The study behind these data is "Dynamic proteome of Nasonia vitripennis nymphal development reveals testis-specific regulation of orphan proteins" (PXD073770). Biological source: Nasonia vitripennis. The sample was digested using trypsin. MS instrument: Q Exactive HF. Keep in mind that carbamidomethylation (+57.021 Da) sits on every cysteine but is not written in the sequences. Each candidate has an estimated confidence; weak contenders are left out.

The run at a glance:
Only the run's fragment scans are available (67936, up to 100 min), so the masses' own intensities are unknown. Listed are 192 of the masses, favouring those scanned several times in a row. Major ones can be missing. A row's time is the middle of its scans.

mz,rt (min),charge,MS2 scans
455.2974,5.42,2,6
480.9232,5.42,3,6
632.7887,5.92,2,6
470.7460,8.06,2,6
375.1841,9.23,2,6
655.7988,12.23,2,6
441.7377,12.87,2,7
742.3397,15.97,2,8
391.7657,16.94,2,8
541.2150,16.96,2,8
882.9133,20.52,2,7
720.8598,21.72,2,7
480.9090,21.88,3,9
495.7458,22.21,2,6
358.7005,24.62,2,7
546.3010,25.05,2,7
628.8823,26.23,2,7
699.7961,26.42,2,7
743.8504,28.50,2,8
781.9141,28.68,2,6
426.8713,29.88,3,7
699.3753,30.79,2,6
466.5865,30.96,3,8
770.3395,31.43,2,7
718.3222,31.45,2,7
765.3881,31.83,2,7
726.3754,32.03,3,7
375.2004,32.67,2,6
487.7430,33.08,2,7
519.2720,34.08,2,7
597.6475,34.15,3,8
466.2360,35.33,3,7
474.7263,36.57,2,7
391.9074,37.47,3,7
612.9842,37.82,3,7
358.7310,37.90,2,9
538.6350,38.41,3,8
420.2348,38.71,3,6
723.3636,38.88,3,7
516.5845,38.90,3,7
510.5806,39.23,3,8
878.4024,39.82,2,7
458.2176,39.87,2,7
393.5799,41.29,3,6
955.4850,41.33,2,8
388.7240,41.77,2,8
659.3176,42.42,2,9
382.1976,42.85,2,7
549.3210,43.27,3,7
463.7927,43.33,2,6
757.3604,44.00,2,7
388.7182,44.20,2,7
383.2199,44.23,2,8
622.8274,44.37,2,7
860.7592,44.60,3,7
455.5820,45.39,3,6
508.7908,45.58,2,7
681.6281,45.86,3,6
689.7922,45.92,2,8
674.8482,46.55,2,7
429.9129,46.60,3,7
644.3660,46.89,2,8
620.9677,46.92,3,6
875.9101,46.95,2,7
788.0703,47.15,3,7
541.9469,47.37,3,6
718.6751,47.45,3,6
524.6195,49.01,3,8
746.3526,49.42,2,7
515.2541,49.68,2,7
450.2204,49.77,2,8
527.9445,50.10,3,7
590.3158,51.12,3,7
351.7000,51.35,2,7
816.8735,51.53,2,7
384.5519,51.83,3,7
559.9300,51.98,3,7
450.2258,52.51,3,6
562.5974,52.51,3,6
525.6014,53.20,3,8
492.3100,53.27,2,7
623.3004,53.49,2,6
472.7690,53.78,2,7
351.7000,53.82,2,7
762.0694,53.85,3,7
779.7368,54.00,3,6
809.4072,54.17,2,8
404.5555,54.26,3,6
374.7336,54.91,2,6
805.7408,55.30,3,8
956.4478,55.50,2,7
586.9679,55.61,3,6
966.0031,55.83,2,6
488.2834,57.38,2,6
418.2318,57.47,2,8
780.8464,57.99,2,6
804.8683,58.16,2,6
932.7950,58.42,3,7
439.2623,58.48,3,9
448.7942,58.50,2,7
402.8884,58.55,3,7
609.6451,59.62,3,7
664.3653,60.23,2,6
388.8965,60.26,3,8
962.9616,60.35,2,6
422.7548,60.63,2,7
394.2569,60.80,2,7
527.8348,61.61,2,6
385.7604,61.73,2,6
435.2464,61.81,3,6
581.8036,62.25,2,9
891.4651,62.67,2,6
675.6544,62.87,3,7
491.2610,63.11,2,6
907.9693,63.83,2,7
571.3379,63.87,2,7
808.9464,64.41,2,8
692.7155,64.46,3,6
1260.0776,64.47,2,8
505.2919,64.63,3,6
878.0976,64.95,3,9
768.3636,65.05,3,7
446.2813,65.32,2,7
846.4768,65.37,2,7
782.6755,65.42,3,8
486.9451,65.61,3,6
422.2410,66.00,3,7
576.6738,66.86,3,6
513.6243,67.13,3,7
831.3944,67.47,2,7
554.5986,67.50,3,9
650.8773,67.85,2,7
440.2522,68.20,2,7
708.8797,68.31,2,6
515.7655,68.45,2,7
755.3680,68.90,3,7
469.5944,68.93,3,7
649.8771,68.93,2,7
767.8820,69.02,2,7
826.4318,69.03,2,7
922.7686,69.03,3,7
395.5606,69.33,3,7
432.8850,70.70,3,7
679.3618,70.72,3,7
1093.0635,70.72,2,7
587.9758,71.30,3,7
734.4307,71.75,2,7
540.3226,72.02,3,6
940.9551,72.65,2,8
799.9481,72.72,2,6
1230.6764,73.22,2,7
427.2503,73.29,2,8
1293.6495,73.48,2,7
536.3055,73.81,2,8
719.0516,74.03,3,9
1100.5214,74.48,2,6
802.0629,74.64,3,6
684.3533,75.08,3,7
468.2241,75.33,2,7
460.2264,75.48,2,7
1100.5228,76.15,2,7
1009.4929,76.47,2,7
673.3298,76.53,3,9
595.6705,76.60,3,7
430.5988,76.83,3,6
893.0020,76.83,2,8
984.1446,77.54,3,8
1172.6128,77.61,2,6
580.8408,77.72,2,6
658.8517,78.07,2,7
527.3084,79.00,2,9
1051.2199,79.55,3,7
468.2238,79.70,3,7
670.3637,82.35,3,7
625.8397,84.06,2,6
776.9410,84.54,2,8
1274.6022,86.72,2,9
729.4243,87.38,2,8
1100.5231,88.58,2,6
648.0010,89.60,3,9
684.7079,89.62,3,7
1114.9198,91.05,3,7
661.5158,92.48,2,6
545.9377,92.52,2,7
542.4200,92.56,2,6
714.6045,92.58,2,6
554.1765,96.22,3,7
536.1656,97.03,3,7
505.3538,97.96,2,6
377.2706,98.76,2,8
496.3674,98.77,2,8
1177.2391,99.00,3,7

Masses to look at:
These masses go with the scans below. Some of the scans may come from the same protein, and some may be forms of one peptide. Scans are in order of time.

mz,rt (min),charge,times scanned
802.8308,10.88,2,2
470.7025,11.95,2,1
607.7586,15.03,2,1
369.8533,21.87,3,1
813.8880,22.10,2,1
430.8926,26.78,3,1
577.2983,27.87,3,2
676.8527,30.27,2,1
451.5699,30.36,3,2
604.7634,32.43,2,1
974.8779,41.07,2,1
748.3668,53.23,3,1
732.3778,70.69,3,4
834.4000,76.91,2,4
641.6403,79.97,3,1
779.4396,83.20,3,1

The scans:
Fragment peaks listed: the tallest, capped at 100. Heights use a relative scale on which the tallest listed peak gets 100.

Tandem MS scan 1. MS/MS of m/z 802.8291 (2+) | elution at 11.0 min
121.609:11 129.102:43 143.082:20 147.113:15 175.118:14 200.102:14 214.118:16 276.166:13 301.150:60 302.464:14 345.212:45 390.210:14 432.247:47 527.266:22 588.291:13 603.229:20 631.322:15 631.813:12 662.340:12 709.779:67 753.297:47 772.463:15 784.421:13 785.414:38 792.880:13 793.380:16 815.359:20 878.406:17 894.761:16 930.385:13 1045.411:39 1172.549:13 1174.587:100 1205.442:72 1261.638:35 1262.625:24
What it could be:
#1 VSGGVCDDCQHNTR (99%)
Marked peaks:
1205.44: y9
709.78: y12++
301.15: b4
753.30: y13++
1045.41: y8
527.27: y4
815.36: y6
603.23: y9++
175.12: y1
390.21: y3
930.39: y7
276.17: y2
Likely co-fragmented peptide: AAAQSPAKTDTESPTK/2 at m/z 801.90, with b2 143.08, y1 147.11, b3 214.12, y3 345.21, y4 432.25, y6 662.34, y8 878.41, y11 1174.59

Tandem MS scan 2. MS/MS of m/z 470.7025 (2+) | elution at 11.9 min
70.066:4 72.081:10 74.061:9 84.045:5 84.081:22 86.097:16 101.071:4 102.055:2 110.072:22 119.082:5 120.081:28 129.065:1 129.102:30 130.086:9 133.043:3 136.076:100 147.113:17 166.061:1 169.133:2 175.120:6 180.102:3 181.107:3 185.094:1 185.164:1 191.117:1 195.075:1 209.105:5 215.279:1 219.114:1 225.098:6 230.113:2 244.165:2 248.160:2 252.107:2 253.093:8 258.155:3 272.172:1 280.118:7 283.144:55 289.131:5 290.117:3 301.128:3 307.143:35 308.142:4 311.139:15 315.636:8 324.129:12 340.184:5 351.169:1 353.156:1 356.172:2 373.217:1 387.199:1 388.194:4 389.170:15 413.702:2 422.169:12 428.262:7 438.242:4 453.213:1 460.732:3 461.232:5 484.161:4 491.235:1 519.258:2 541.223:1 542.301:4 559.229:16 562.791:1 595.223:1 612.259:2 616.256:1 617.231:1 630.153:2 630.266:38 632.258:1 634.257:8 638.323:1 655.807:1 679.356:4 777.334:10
What it could be:
#1 YFAHDCK (99%)
Marked peaks:
136.08: imm Y
283.14: a2
630.27: y5
307.14: y2
129.10: y1-H2O
120.08: imm F
84.08: imm K-NH3
110.07: imm H
147.11: y1
559.23: y4
389.17: y6++
311.14: b2
422.17: y3
324.13: int(AHD)
777.33: y6
130.09: y1-NH3
253.09: int(HD)
315.64: y5++
634.26: b5
280.12: y4++
225.10: int(HD-CO)
209.11: int(AH)
289.13: y2-H2O
484.16: int(AHDC)
133.04: imm C(cam)
181.11: int(AH-CO)
290.12: y2-NH3
612.26: y5-H2O
356.17: int(FAH)
541.22: y4-H2O
616.26: b5-H2O
219.11: int(FA)
191.12: int(FA-CO)

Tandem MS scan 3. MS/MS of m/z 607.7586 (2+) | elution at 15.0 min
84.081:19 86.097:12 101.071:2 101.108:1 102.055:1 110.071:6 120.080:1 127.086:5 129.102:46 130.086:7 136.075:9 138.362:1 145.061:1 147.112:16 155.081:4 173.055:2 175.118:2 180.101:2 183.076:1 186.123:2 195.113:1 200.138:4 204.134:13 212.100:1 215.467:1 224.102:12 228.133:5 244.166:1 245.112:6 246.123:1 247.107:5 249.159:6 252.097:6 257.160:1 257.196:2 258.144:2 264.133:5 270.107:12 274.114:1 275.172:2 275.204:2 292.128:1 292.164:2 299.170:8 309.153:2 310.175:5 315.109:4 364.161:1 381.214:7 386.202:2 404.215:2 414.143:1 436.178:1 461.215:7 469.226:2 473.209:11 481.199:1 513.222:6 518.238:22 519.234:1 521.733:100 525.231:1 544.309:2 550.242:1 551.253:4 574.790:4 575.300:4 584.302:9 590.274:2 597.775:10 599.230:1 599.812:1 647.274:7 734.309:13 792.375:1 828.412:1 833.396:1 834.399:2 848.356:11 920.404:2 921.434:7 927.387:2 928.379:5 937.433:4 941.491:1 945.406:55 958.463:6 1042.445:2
What it could be:
#1 DGPPNSEGPCGK (99%)
Marked peaks:
521.73: y10++
945.41: y9
129.10: y1-H2O
518.24: y5
84.08: imm K-NH3
147.11: y1
734.31: y7
204.13: y2
270.11: b3
848.36: y8
473.21: y9++
461.22: y4
647.27: y6
130.09: y1-NH3
513.22: y10-NH3++
252.10: b3-H2O
928.38: y9-NH3
127.09: int(GP-CO)
155.08: int(GP)
315.11: int(GPC)
186.12: y2-H2O
309.15: int(PPN)
927.39: y9-H2O
173.06: b2
1042.45: y10
102.06: imm E
481.20: b5
550.24: y11++
525.23: int(PPNSE)
212.10: int(PN)
195.11: int(PP)
101.11: imm K
145.06: a2
364.16: y3

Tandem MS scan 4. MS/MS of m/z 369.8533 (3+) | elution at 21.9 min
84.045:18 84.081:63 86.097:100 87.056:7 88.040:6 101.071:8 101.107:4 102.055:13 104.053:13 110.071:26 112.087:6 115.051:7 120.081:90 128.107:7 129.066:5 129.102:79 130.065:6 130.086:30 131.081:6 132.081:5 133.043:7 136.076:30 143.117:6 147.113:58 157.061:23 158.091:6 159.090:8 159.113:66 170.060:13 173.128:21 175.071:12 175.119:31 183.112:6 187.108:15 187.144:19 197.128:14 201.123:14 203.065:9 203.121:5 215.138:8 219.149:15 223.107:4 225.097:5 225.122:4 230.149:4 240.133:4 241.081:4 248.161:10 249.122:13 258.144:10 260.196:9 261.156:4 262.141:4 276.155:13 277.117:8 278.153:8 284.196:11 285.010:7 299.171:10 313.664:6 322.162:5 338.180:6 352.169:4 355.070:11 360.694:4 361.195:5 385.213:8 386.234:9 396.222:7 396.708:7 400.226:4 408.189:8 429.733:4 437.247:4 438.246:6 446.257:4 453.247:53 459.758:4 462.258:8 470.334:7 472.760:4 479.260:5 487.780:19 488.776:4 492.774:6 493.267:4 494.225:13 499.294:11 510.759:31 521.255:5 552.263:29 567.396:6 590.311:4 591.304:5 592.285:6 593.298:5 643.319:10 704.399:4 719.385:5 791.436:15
What it could be:
#1 SDIRDICTK (99%)
Marked peaks:
86.10: imm L/I
129.10: y1-H2O
84.08: imm K-NH3
147.11: y1
453.25: y7++
510.76: y8++
130.09: y1-NH3
175.07: a2
248.16: y2
203.07: b2
408.19: y3
133.04: imm C(cam)
396.71: y6++
88.04: imm D
112.09: imm R-NH3
230.15: y2-H2O
101.11: imm K

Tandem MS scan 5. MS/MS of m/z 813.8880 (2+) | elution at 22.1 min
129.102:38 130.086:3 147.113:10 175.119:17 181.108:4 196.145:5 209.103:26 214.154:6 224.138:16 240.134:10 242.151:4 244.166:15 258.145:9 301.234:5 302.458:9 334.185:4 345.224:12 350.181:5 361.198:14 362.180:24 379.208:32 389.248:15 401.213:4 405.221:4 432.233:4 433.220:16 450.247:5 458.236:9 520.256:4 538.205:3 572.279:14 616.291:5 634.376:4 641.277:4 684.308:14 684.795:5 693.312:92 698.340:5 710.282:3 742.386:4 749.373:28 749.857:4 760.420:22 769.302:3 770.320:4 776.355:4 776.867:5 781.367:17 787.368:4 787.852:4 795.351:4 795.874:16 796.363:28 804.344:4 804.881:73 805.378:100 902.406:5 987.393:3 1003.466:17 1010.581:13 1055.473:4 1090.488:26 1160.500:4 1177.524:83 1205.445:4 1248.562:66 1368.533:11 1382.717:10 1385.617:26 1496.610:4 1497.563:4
What it could be:
#1 QLHASSTCGLNGPER (99%)
Marked peaks:
805.38: parent-NH3++
693.31: y13++
1177.52: y11
804.88: parent-H2O++
1248.56: y12
379.21: b3
1385.62: y13
1090.49: y10
209.10: int(HA)
362.18: b3-NH3
175.12: y1
1003.47: y9
224.14: b2-H2O
433.22: b4-NH3
684.31: y13-H2O++
572.28: y5
361.20: b3-H2O
458.24: y4
214.15: a2
902.41: y8
684.80: y13-NH3++
450.25: b4
181.11: int(HA-CO)
242.15: b2
401.21: y3
520.26: b5-NH3
432.23: b4-H2O
749.86: y14++
1160.50: y11-NH3
742.39: y7

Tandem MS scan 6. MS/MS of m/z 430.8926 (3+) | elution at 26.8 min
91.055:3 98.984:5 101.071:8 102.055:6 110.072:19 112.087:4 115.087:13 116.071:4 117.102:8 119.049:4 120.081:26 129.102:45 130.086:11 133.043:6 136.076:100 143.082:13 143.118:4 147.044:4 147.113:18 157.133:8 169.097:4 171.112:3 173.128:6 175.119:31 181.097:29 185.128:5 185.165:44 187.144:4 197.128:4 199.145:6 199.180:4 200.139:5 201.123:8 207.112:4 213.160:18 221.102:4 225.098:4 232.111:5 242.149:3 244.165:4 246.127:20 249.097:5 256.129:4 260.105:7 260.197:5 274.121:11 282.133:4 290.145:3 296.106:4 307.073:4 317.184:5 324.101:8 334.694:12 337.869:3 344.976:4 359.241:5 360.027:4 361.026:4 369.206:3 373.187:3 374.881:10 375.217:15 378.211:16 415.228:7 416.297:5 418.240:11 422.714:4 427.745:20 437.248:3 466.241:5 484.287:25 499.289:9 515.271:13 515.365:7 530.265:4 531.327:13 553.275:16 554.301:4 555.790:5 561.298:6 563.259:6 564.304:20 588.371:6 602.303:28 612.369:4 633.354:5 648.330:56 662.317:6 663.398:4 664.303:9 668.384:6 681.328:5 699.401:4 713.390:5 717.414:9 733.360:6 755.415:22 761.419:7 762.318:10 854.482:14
What it could be:
#1 YCIVSHLKDR (99%)
Marked peaks:
136.08: imm Y
175.12: y1
484.29: y8++
755.42: y6
564.30: y9++
427.75: y7++
110.07: imm H
378.21: y6++
854.48: y7
531.33: y4
334.69: y5++
418.24: y3
324.10: b2
133.04: imm C(cam)
668.38: y5
555.79: y9-NH3++
296.11: a2
112.09: imm R-NH3
437.25: int(IVSH)
290.15: y2
369.21: y6-H2O++
373.19: int(CIV)
Likely co-fragmented peptide: KQELLQSYQR/3 at m/z 431.57, with y3 466.24, b4 499.29, y4 553.28, b5 612.37, y5 681.33

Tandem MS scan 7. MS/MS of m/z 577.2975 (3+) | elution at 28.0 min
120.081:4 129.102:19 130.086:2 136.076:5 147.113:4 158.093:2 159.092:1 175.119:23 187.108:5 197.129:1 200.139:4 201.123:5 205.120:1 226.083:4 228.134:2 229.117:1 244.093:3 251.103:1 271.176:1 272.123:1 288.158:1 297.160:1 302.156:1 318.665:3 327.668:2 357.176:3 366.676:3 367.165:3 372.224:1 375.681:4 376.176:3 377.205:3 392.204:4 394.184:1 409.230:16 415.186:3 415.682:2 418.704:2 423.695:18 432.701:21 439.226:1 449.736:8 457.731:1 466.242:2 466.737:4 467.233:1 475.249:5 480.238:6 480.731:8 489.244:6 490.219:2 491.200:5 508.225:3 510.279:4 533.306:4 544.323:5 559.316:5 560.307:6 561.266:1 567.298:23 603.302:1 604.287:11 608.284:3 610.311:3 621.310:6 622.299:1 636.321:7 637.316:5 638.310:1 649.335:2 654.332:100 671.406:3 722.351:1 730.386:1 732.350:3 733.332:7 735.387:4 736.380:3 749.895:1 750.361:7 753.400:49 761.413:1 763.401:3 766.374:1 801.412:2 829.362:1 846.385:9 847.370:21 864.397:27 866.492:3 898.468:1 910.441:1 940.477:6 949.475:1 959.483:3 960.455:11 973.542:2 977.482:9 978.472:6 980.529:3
What it could be:
#1 QQHNIENIVSGTPHR (99%)
Marked peaks:
654.33: y6
753.40: y7
864.40: b7
567.30: y5
175.12: y1
847.37: b7-NH3
432.70: b7++
423.70: b7-H2O++
409.23: y3
960.46: b8-NH3
604.29: b5-NH3
977.48: b8
846.39: b7-H2O
480.73: b8-NH3++
636.32: y6-H2O
733.33: b6-NH3
750.36: b6
480.24: b8-H2O++
489.24: b8++
621.31: b5
491.20: b4-NH3
187.11: int(VS)
375.68: b6++
200.14: int(NI-CO)
510.28: y4
735.39: y7-H2O
226.08: int(EN-H2O)
392.20: y3-NH3
244.09: int(EN)
377.21: y7++
732.35: b6-H2O
366.68: b6-H2O++
376.18: b3-H2O
980.53: y9
736.38: y7-NH3
866.49: y8
318.67: y6-H2O++
367.17: b6-NH3++
508.23: b4
357.18: int(NIE)
158.09: y1-NH3
801.41: y14++
228.13: int(NI)
490.22: b4-H2O
327.67: y6++
302.16: b5-H2O++
205.12: y3++
603.30: b5-H2O
394.18: b3

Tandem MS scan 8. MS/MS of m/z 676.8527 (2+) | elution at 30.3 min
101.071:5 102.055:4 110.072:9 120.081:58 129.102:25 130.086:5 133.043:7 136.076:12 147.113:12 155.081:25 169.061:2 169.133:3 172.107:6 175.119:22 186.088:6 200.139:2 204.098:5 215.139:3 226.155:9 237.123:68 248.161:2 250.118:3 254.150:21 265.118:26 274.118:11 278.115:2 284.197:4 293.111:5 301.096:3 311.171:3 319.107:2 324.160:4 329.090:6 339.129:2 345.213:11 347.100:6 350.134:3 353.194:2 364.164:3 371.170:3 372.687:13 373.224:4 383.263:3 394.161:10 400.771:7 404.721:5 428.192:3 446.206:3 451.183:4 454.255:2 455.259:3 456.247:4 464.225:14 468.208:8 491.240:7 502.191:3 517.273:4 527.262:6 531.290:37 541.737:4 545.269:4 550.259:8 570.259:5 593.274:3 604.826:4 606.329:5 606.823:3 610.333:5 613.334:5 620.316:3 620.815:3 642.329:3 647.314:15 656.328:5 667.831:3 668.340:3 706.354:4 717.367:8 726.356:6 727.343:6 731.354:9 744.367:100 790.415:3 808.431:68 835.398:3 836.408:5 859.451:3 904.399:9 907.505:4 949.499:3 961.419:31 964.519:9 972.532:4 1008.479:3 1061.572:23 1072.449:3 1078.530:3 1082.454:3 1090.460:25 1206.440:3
What it could be:
#1 GSFPGVPTHQPTK (99%)
Marked peaks:
808.43: y7
120.08: imm F
531.29: y10++
129.10: y1-H2O
1061.57: y10
254.15: int(PGV)
464.23: int(PTHQ)
147.11: y1
274.12: b3-H2O
345.21: y3
110.07: imm H
964.52: y9
527.26: b6-H2O
130.09: y1-NH3
101.07: imm Q
404.72: y7++
610.33: y5
604.83: y11++
456.25: y4-NH3
907.51: y8
545.27: b6
790.42: y7-H2O
668.34: parent-NH3++
642.33: b7
455.26: y4-H2O
446.21: b5
371.17: b4-H2O
428.19: b5-H2O
1008.48: b10
454.26: y8++
248.16: y2
Likely co-fragmented peptide: TYEGCPPPYDR/2 at m/z 677.79, with y1 175.12, b2 265.12, b3 394.16, b4 451.18, y4 550.26, y5 647.31, y6 744.37, y7 904.40, y8 961.42, y9 1090.46

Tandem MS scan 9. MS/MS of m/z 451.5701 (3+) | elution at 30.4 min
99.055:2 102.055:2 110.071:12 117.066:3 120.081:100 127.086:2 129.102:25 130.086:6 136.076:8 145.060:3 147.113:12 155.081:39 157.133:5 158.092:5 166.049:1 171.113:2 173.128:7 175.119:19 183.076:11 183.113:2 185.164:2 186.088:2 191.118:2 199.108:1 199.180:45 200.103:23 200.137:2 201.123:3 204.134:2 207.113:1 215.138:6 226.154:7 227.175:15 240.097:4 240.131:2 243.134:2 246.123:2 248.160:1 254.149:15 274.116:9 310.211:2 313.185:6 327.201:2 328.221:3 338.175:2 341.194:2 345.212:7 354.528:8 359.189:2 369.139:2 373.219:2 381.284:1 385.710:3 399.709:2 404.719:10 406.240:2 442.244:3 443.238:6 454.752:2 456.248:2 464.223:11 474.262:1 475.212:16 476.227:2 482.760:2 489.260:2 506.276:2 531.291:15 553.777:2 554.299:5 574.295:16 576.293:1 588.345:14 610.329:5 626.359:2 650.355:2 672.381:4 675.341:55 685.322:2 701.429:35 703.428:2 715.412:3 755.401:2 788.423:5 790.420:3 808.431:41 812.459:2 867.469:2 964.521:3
Same neutral mass as scan 8, at another charge and at about the same time. The peaks in common include that scan's y1, y2, y3, y5, y7, y7++, y9 and y10++.
What it could be:
#1 GSFPGVPTHQPTK (99%)
Marked peaks:
120.08: imm F
808.43: y7
129.10: y1-H2O
531.29: y10++
254.15: int(PGV)
147.11: y1
110.07: imm H
464.22: int(PTHQ)
404.72: y7++
274.12: b3-H2O
354.53: y10+++
345.21: y3
130.09: y1-NH3
610.33: y5
117.07: a2
964.52: y9
145.06: b2
790.42: y7-H2O
482.76: y9++
327.20: y3-H2O
456.25: y4-NH3
248.16: y2

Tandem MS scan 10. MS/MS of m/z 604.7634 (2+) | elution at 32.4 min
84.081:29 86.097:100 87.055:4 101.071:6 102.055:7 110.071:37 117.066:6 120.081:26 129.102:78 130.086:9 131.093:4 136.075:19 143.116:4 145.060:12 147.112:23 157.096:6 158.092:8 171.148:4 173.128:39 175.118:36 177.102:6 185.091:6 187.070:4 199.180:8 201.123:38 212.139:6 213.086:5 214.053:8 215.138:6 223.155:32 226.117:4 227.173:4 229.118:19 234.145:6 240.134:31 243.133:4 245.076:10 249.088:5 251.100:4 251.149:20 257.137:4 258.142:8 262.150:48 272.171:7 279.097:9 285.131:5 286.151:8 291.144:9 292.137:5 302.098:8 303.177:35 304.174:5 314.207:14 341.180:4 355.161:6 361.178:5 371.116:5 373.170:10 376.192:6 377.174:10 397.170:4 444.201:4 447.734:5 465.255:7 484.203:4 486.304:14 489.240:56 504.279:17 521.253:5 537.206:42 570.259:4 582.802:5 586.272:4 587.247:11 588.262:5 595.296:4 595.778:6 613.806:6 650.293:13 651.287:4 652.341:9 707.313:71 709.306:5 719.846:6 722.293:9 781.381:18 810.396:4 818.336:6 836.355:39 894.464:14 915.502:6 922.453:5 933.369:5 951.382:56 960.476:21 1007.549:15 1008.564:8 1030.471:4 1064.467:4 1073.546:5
What it could be:
#1 GSLDEGICDSR (99%)
Marked peaks:
86.10: imm L/I
707.31: y6
951.38: y8
262.15: y2
537.21: y4
836.36: y7
175.12: y1
240.13: b3-H2O
650.29: y5
145.06: b2
373.17: b4
377.17: y3
258.14: b3
158.09: y1-NH3
302.10: int(DEG)
102.06: imm E
117.07: a2
355.16: b4-H2O
933.37: y8-H2O
484.20: b5-H2O
1064.47: y9

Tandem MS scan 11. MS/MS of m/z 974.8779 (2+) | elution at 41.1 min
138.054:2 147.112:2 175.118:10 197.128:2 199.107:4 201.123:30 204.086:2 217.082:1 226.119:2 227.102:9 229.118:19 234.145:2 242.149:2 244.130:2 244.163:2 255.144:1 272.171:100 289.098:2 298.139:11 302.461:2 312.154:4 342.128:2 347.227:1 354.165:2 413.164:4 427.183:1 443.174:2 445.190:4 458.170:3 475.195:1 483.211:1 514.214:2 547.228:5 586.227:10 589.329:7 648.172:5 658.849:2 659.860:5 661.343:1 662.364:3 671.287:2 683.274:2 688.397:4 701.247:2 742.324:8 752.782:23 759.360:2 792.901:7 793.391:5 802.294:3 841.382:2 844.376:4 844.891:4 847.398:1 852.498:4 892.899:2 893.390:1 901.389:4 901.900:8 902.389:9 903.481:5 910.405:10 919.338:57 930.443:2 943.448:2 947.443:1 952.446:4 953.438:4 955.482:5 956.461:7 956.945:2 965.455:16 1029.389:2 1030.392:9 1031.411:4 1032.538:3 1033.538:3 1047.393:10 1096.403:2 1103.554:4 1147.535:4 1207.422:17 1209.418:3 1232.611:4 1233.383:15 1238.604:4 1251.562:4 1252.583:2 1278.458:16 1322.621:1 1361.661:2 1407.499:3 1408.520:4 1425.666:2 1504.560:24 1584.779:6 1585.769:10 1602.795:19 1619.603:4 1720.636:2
What it could be:
#1 DITDPEACQPCDCDPR (99%)
Marked peaks:
272.17: y2
919.34: y7
201.12: a2
1504.56: y12
752.78: y12++
229.12: b2
1207.42: y9
1278.46: y10
298.14: int(PEA)
1047.39: y8
175.12: y1
586.23: int(PEACQ)
227.10: int(PE)
742.32: b7
648.17: int(PCDCD)
547.23: y4
199.11: int(PE-CO)
445.19: b4
312.15: b3-H2O
413.16: int(DPEA)
458.17: int(PEAC)
1407.50: y11
443.17: int(TDPE)
671.29: b6
342.13: int(DPE)
289.10: int(CQ)
226.12: int(QP)
1720.64: y14
1029.39: y8-H2O
255.14: y2-NH3
217.08: int(TD)
427.18: b4-H2O

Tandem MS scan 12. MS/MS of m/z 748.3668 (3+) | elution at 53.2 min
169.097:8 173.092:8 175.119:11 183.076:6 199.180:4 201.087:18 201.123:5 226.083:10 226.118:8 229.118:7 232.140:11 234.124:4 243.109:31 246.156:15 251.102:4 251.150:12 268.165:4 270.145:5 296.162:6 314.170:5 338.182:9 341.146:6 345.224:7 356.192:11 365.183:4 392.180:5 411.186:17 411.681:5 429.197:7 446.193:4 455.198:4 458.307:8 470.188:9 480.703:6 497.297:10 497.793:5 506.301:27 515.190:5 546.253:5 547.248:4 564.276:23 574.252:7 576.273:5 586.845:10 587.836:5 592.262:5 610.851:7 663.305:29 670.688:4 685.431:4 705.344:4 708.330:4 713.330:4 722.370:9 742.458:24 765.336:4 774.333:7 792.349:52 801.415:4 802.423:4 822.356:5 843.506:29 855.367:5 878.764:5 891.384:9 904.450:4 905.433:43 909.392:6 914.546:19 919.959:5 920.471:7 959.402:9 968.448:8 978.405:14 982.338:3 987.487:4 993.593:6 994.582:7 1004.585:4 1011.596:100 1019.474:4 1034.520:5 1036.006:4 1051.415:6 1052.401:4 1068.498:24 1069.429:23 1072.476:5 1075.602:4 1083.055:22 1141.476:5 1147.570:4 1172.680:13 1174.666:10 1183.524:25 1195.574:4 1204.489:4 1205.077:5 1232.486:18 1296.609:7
What it could be:
#1 IHPCEQGSCYPATGNLLIGR (90%)
Marked peaks:
1011.60: y10
843.51: y8
506.30: y10++
742.46: y7
1069.43: b9
914.55: y9
1232.49: b10
251.15: b2
175.12: y1
232.14: y2
497.30: y10-H2O++
1174.67: y11
891.38: b8-H2O
458.31: y4
345.22: y3
994.58: y10-NH3
909.39: b8
993.59: y10-H2O
1051.42: b9-H2O
587.84: y11++
515.19: int(PCEQ)
270.15: int(PAT)
497.79: y10-NH3++
822.36: b7
411.68: b7++
765.34: b6
685.43: y6
1052.40: b9-NH3
1204.49: a10
455.20: b8++
446.19: b8-H2O++

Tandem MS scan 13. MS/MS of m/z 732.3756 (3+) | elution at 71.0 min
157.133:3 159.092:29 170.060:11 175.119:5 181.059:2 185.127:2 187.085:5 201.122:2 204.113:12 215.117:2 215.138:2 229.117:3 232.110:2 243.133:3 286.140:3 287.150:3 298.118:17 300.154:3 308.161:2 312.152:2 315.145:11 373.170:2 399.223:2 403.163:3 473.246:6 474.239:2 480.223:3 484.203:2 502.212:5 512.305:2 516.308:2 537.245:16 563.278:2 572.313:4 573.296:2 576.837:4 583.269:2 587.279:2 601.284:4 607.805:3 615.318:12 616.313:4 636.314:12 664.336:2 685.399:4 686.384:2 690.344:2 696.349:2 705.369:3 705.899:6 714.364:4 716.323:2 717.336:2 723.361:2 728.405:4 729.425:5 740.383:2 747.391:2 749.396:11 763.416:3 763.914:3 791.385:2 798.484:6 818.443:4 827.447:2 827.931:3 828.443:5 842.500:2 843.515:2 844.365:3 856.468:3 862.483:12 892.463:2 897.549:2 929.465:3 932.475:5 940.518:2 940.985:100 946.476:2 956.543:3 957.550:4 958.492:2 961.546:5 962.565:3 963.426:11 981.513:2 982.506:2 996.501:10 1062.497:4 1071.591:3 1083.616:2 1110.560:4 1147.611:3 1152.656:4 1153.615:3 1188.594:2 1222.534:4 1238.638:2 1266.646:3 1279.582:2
What it could be:
#1 WQPEEDRLWVQLPTNQR (90%)
Marked peaks:
940.99: y15++
159.09: imm W
298.12: b2-NH3
615.32: y5
315.15: b2
996.50: y16-NH3++
705.90: y11++
932.48: y15-NH3++
175.12: y1
728.41: y6
827.93: y13++
763.91: y12++ iso1
287.15: a2
856.47: y7
763.42: y12++
892.46: y14++
484.20: int(QPEE)
308.16: y5++
Likely co-fragmented peptide: SDIGEVLLVGGM(ox)TR/2 at m/z 731.88, with b4 373.17, y4 480.22, b5 502.21, y5 537.25, b6 601.28, y6 636.31, b7 714.36, y7 749.40, b8 827.45, y8 862.48, y9 961.55, y11 1147.61

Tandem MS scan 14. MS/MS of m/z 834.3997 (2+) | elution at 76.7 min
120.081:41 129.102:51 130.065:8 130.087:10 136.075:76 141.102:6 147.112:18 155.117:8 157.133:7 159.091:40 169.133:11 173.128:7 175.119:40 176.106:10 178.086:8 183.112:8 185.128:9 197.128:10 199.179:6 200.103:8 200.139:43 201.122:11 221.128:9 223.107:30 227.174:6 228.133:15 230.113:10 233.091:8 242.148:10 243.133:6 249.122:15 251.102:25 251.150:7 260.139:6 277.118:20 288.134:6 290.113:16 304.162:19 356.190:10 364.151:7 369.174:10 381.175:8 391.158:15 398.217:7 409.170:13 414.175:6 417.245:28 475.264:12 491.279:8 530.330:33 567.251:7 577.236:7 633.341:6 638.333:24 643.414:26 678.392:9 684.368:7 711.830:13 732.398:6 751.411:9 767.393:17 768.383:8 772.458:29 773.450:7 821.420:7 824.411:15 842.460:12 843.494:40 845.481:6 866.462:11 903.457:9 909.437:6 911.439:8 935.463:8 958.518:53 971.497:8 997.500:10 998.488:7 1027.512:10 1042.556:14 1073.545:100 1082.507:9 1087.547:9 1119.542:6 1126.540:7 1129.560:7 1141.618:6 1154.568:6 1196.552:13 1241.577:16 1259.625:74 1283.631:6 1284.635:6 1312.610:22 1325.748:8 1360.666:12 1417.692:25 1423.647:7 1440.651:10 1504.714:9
What it could be:
#1 YSGTWDDAEIIIER (99%)
Marked peaks:
1073.55: y9
136.08: imm Y
1259.63: y10
958.52: y8
843.49: y7
175.12: y1
159.09: imm W
530.33: y4
223.11: a2
772.46: y6
417.25: y3
643.41: y5
1417.69: y12
251.10: b2
304.16: y2
290.11: b3-H2O
391.16: b4-H2O
409.17: b4
1360.67: y11
1504.71: y13
381.18: a4
233.09: b2-H2O
577.24: b5-H2O
260.14: int(TW-CO)
288.13: int(TW)
227.17: int(II)
243.13: int(EI)
199.18: int(II-CO)
Likely co-fragmented peptide: NIQADEMVEFSSGLK/2 at m/z 834.40, with y1 147.11, b2 228.13, b3 356.19, y5 491.28, y7 767.39, y8 866.46, y9 997.50, y10 1126.54, y11 1241.58, y12 1312.61

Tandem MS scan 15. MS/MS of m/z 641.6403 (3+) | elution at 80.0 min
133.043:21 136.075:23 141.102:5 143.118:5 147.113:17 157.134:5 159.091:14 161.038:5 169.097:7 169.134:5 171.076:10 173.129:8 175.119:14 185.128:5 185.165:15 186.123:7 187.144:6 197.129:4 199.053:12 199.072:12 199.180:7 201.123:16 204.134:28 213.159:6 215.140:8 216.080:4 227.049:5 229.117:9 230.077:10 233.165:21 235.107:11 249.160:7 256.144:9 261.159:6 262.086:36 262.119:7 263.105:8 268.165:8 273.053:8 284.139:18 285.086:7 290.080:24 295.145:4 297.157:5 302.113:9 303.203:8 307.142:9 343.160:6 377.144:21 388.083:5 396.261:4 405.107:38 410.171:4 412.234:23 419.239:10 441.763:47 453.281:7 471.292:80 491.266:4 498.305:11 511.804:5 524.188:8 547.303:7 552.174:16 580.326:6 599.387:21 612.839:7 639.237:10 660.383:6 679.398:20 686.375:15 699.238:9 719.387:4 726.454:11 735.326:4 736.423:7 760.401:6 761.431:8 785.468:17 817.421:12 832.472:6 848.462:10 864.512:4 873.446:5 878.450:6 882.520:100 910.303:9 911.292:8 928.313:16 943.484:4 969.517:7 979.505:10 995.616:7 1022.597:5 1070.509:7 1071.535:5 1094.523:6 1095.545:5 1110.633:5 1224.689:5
What it could be:
#1 CEDFFNDLPWKPAVGK (99%)
Marked peaks:
882.52: y8
471.29: y5
441.76: y8++
405.11: b3
262.09: a2
204.13: y2
290.08: b2
412.23: int(PWK)
377.14: int(FND)
133.04: a1
599.39: y6
284.14: int(PW)
785.47: y7
147.11: y1
928.31: b7
552.17: b4
201.12: int(DL-CO)
686.38: y12++
159.09: imm W
817.42: y14++
235.11: int(DF-CO)
498.31: y9++
230.08: int(ND)
256.14: int(PW-CO)
910.30: b7-H2O
229.12: int(DL)
699.24: b5
263.11: int(DF)
303.20: y3
911.29: b7-NH3
268.17: int(PAV)
612.84: y11++
186.12: y2-H2O
169.10: int(PA)
262.12: int(FN)
547.30: y10-NH3++
580.33: int(PWKPA)
343.16: int(NDL)
1110.63: y10
141.10: int(PA-CO)
295.15: int(FF)
410.17: int(DFF)
396.26: int(KPAV)

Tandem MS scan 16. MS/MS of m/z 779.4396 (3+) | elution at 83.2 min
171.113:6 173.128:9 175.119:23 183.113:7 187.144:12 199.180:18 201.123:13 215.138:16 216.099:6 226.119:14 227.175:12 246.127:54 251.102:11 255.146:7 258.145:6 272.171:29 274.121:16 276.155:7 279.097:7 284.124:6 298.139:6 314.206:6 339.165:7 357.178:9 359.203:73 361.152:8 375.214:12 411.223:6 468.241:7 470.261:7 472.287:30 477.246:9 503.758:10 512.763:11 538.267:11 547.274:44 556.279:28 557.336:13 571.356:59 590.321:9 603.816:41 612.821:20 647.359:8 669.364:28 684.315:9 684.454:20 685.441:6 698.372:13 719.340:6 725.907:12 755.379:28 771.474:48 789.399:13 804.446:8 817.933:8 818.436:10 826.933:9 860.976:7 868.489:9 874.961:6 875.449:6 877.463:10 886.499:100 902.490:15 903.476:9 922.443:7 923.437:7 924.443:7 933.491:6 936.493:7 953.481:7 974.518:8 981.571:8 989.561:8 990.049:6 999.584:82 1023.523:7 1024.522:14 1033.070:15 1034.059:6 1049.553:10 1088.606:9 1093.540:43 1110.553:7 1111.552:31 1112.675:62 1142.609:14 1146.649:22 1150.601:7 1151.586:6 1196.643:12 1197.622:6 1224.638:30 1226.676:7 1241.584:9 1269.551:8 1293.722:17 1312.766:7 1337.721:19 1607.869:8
What it could be:
#1 FARPPDAPTASILIDSIVLSPR (99%)
Marked peaks:
886.50: y8
999.58: y9
359.20: y3
1112.68: y10
571.36: y5
771.47: y7
547.27: b11-H2O++
1093.54: b11-H2O
603.82: b12-H2O++
1111.55: b11
1224.64: b12
472.29: y4
272.17: y2
755.38: b7
669.36: b13++
556.28: b11++
175.12: y1
612.82: b12++
1337.72: b13
199.18: int(IL-CO)
1033.07: b20++
1024.52: b10
201.12: int(SI)
227.18: int(IL)
1196.64: a12
375.21: b3
725.91: b14++
512.76: b10++
818.44: b16-H2O++ iso1
503.76: b10-H2O++
173.13: int(SI-CO)
357.18: int(PTAS)
826.93: b16++
477.25: b9++
868.49: y8-H2O
817.93: b16-H2O++
981.57: y9-H2O
989.56: b19++
470.26: int(PTASI)
468.24: b9-H2O++
255.15: y2-NH3
276.16: b5-H2O++
953.48: b9
183.11: int(SI-H2O)
284.12: int(PDA)
314.21: int(SIL)
874.96: b17-NH3++
Likely co-fragmented peptide: CLSSGIISQVFPLHELPALEK/3 at m/z 780.08, with b2 274.12, b3 361.15, y10 1146.65, y11 1293.72, y14 1607.87

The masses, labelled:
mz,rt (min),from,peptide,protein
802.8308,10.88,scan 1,VSGGVCDDCQHNTR,Laminin subunit beta-2 (A0A7M7H7N2)
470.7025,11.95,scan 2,YFAHDCK,Laminin subunit beta-2 (A0A7M7H7N2)
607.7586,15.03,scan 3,DGPPNSEGPCGK,Laminin subunit beta-2 (A0A7M7H7N2)
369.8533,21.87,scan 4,SDIRDICTK,Laminin subunit beta-2 (A0A7M7H7N2)
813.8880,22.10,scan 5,QLHASSTCGLNGPER,Laminin subunit beta-2 (A0A7M7H7N2)
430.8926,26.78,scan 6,YCIVSHLKDR,Laminin subunit beta-2 (A0A7M7H7N2)
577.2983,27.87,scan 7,QQHNIENIVSGTPHR,Laminin subunit beta-2 (A0A7M7H7N2)
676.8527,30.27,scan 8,GSFPGVPTHQPTK,Laminin subunit beta-2 (A0A7M7H7N2)
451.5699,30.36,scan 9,GSFPGVPTHQPTK,Laminin subunit beta-2 (A0A7M7H7N2)
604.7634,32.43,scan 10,GSLDEGICDSR,Laminin subunit beta-2 (A0A7M7H7N2)
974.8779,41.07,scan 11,DITDPEACQPCDCDPR,Laminin subunit beta-2 (A0A7M7H7N2)
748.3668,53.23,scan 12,IHPCEQGSCYPATGNLLIGR,Laminin subunit beta-2 (A0A7M7H7N2)
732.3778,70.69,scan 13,WQPEEDRLWVQLPTNQR,Laminin subunit beta-2 (A0A7M7H7N2)
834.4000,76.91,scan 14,YSGTWDDAEIIIER,Laminin subunit beta-2 (A0A7M7H7N2)
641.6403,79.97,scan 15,CEDFFNDLPWKPAVGK,Laminin subunit beta-2 (A0A7M7H7N2)
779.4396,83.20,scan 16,FARPPDAPTASILIDSIVLSPR,Laminin subunit beta-2 (A0A7M7H7N2)

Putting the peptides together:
- Scans 1, 2, 3, 4, 5, 6, 7, 8, 9, 10, 11, 12, 13, 14, 15 and 16: 15 peptides of Laminin subunit beta-2 (100123956, A0A7M7H7N2). These scans cover residues 68-87, 90-114, 127-141, 197-216, 343-358, 388-401, 419-445, 651-693, 718-739 and 781-789 of its 1804 residues.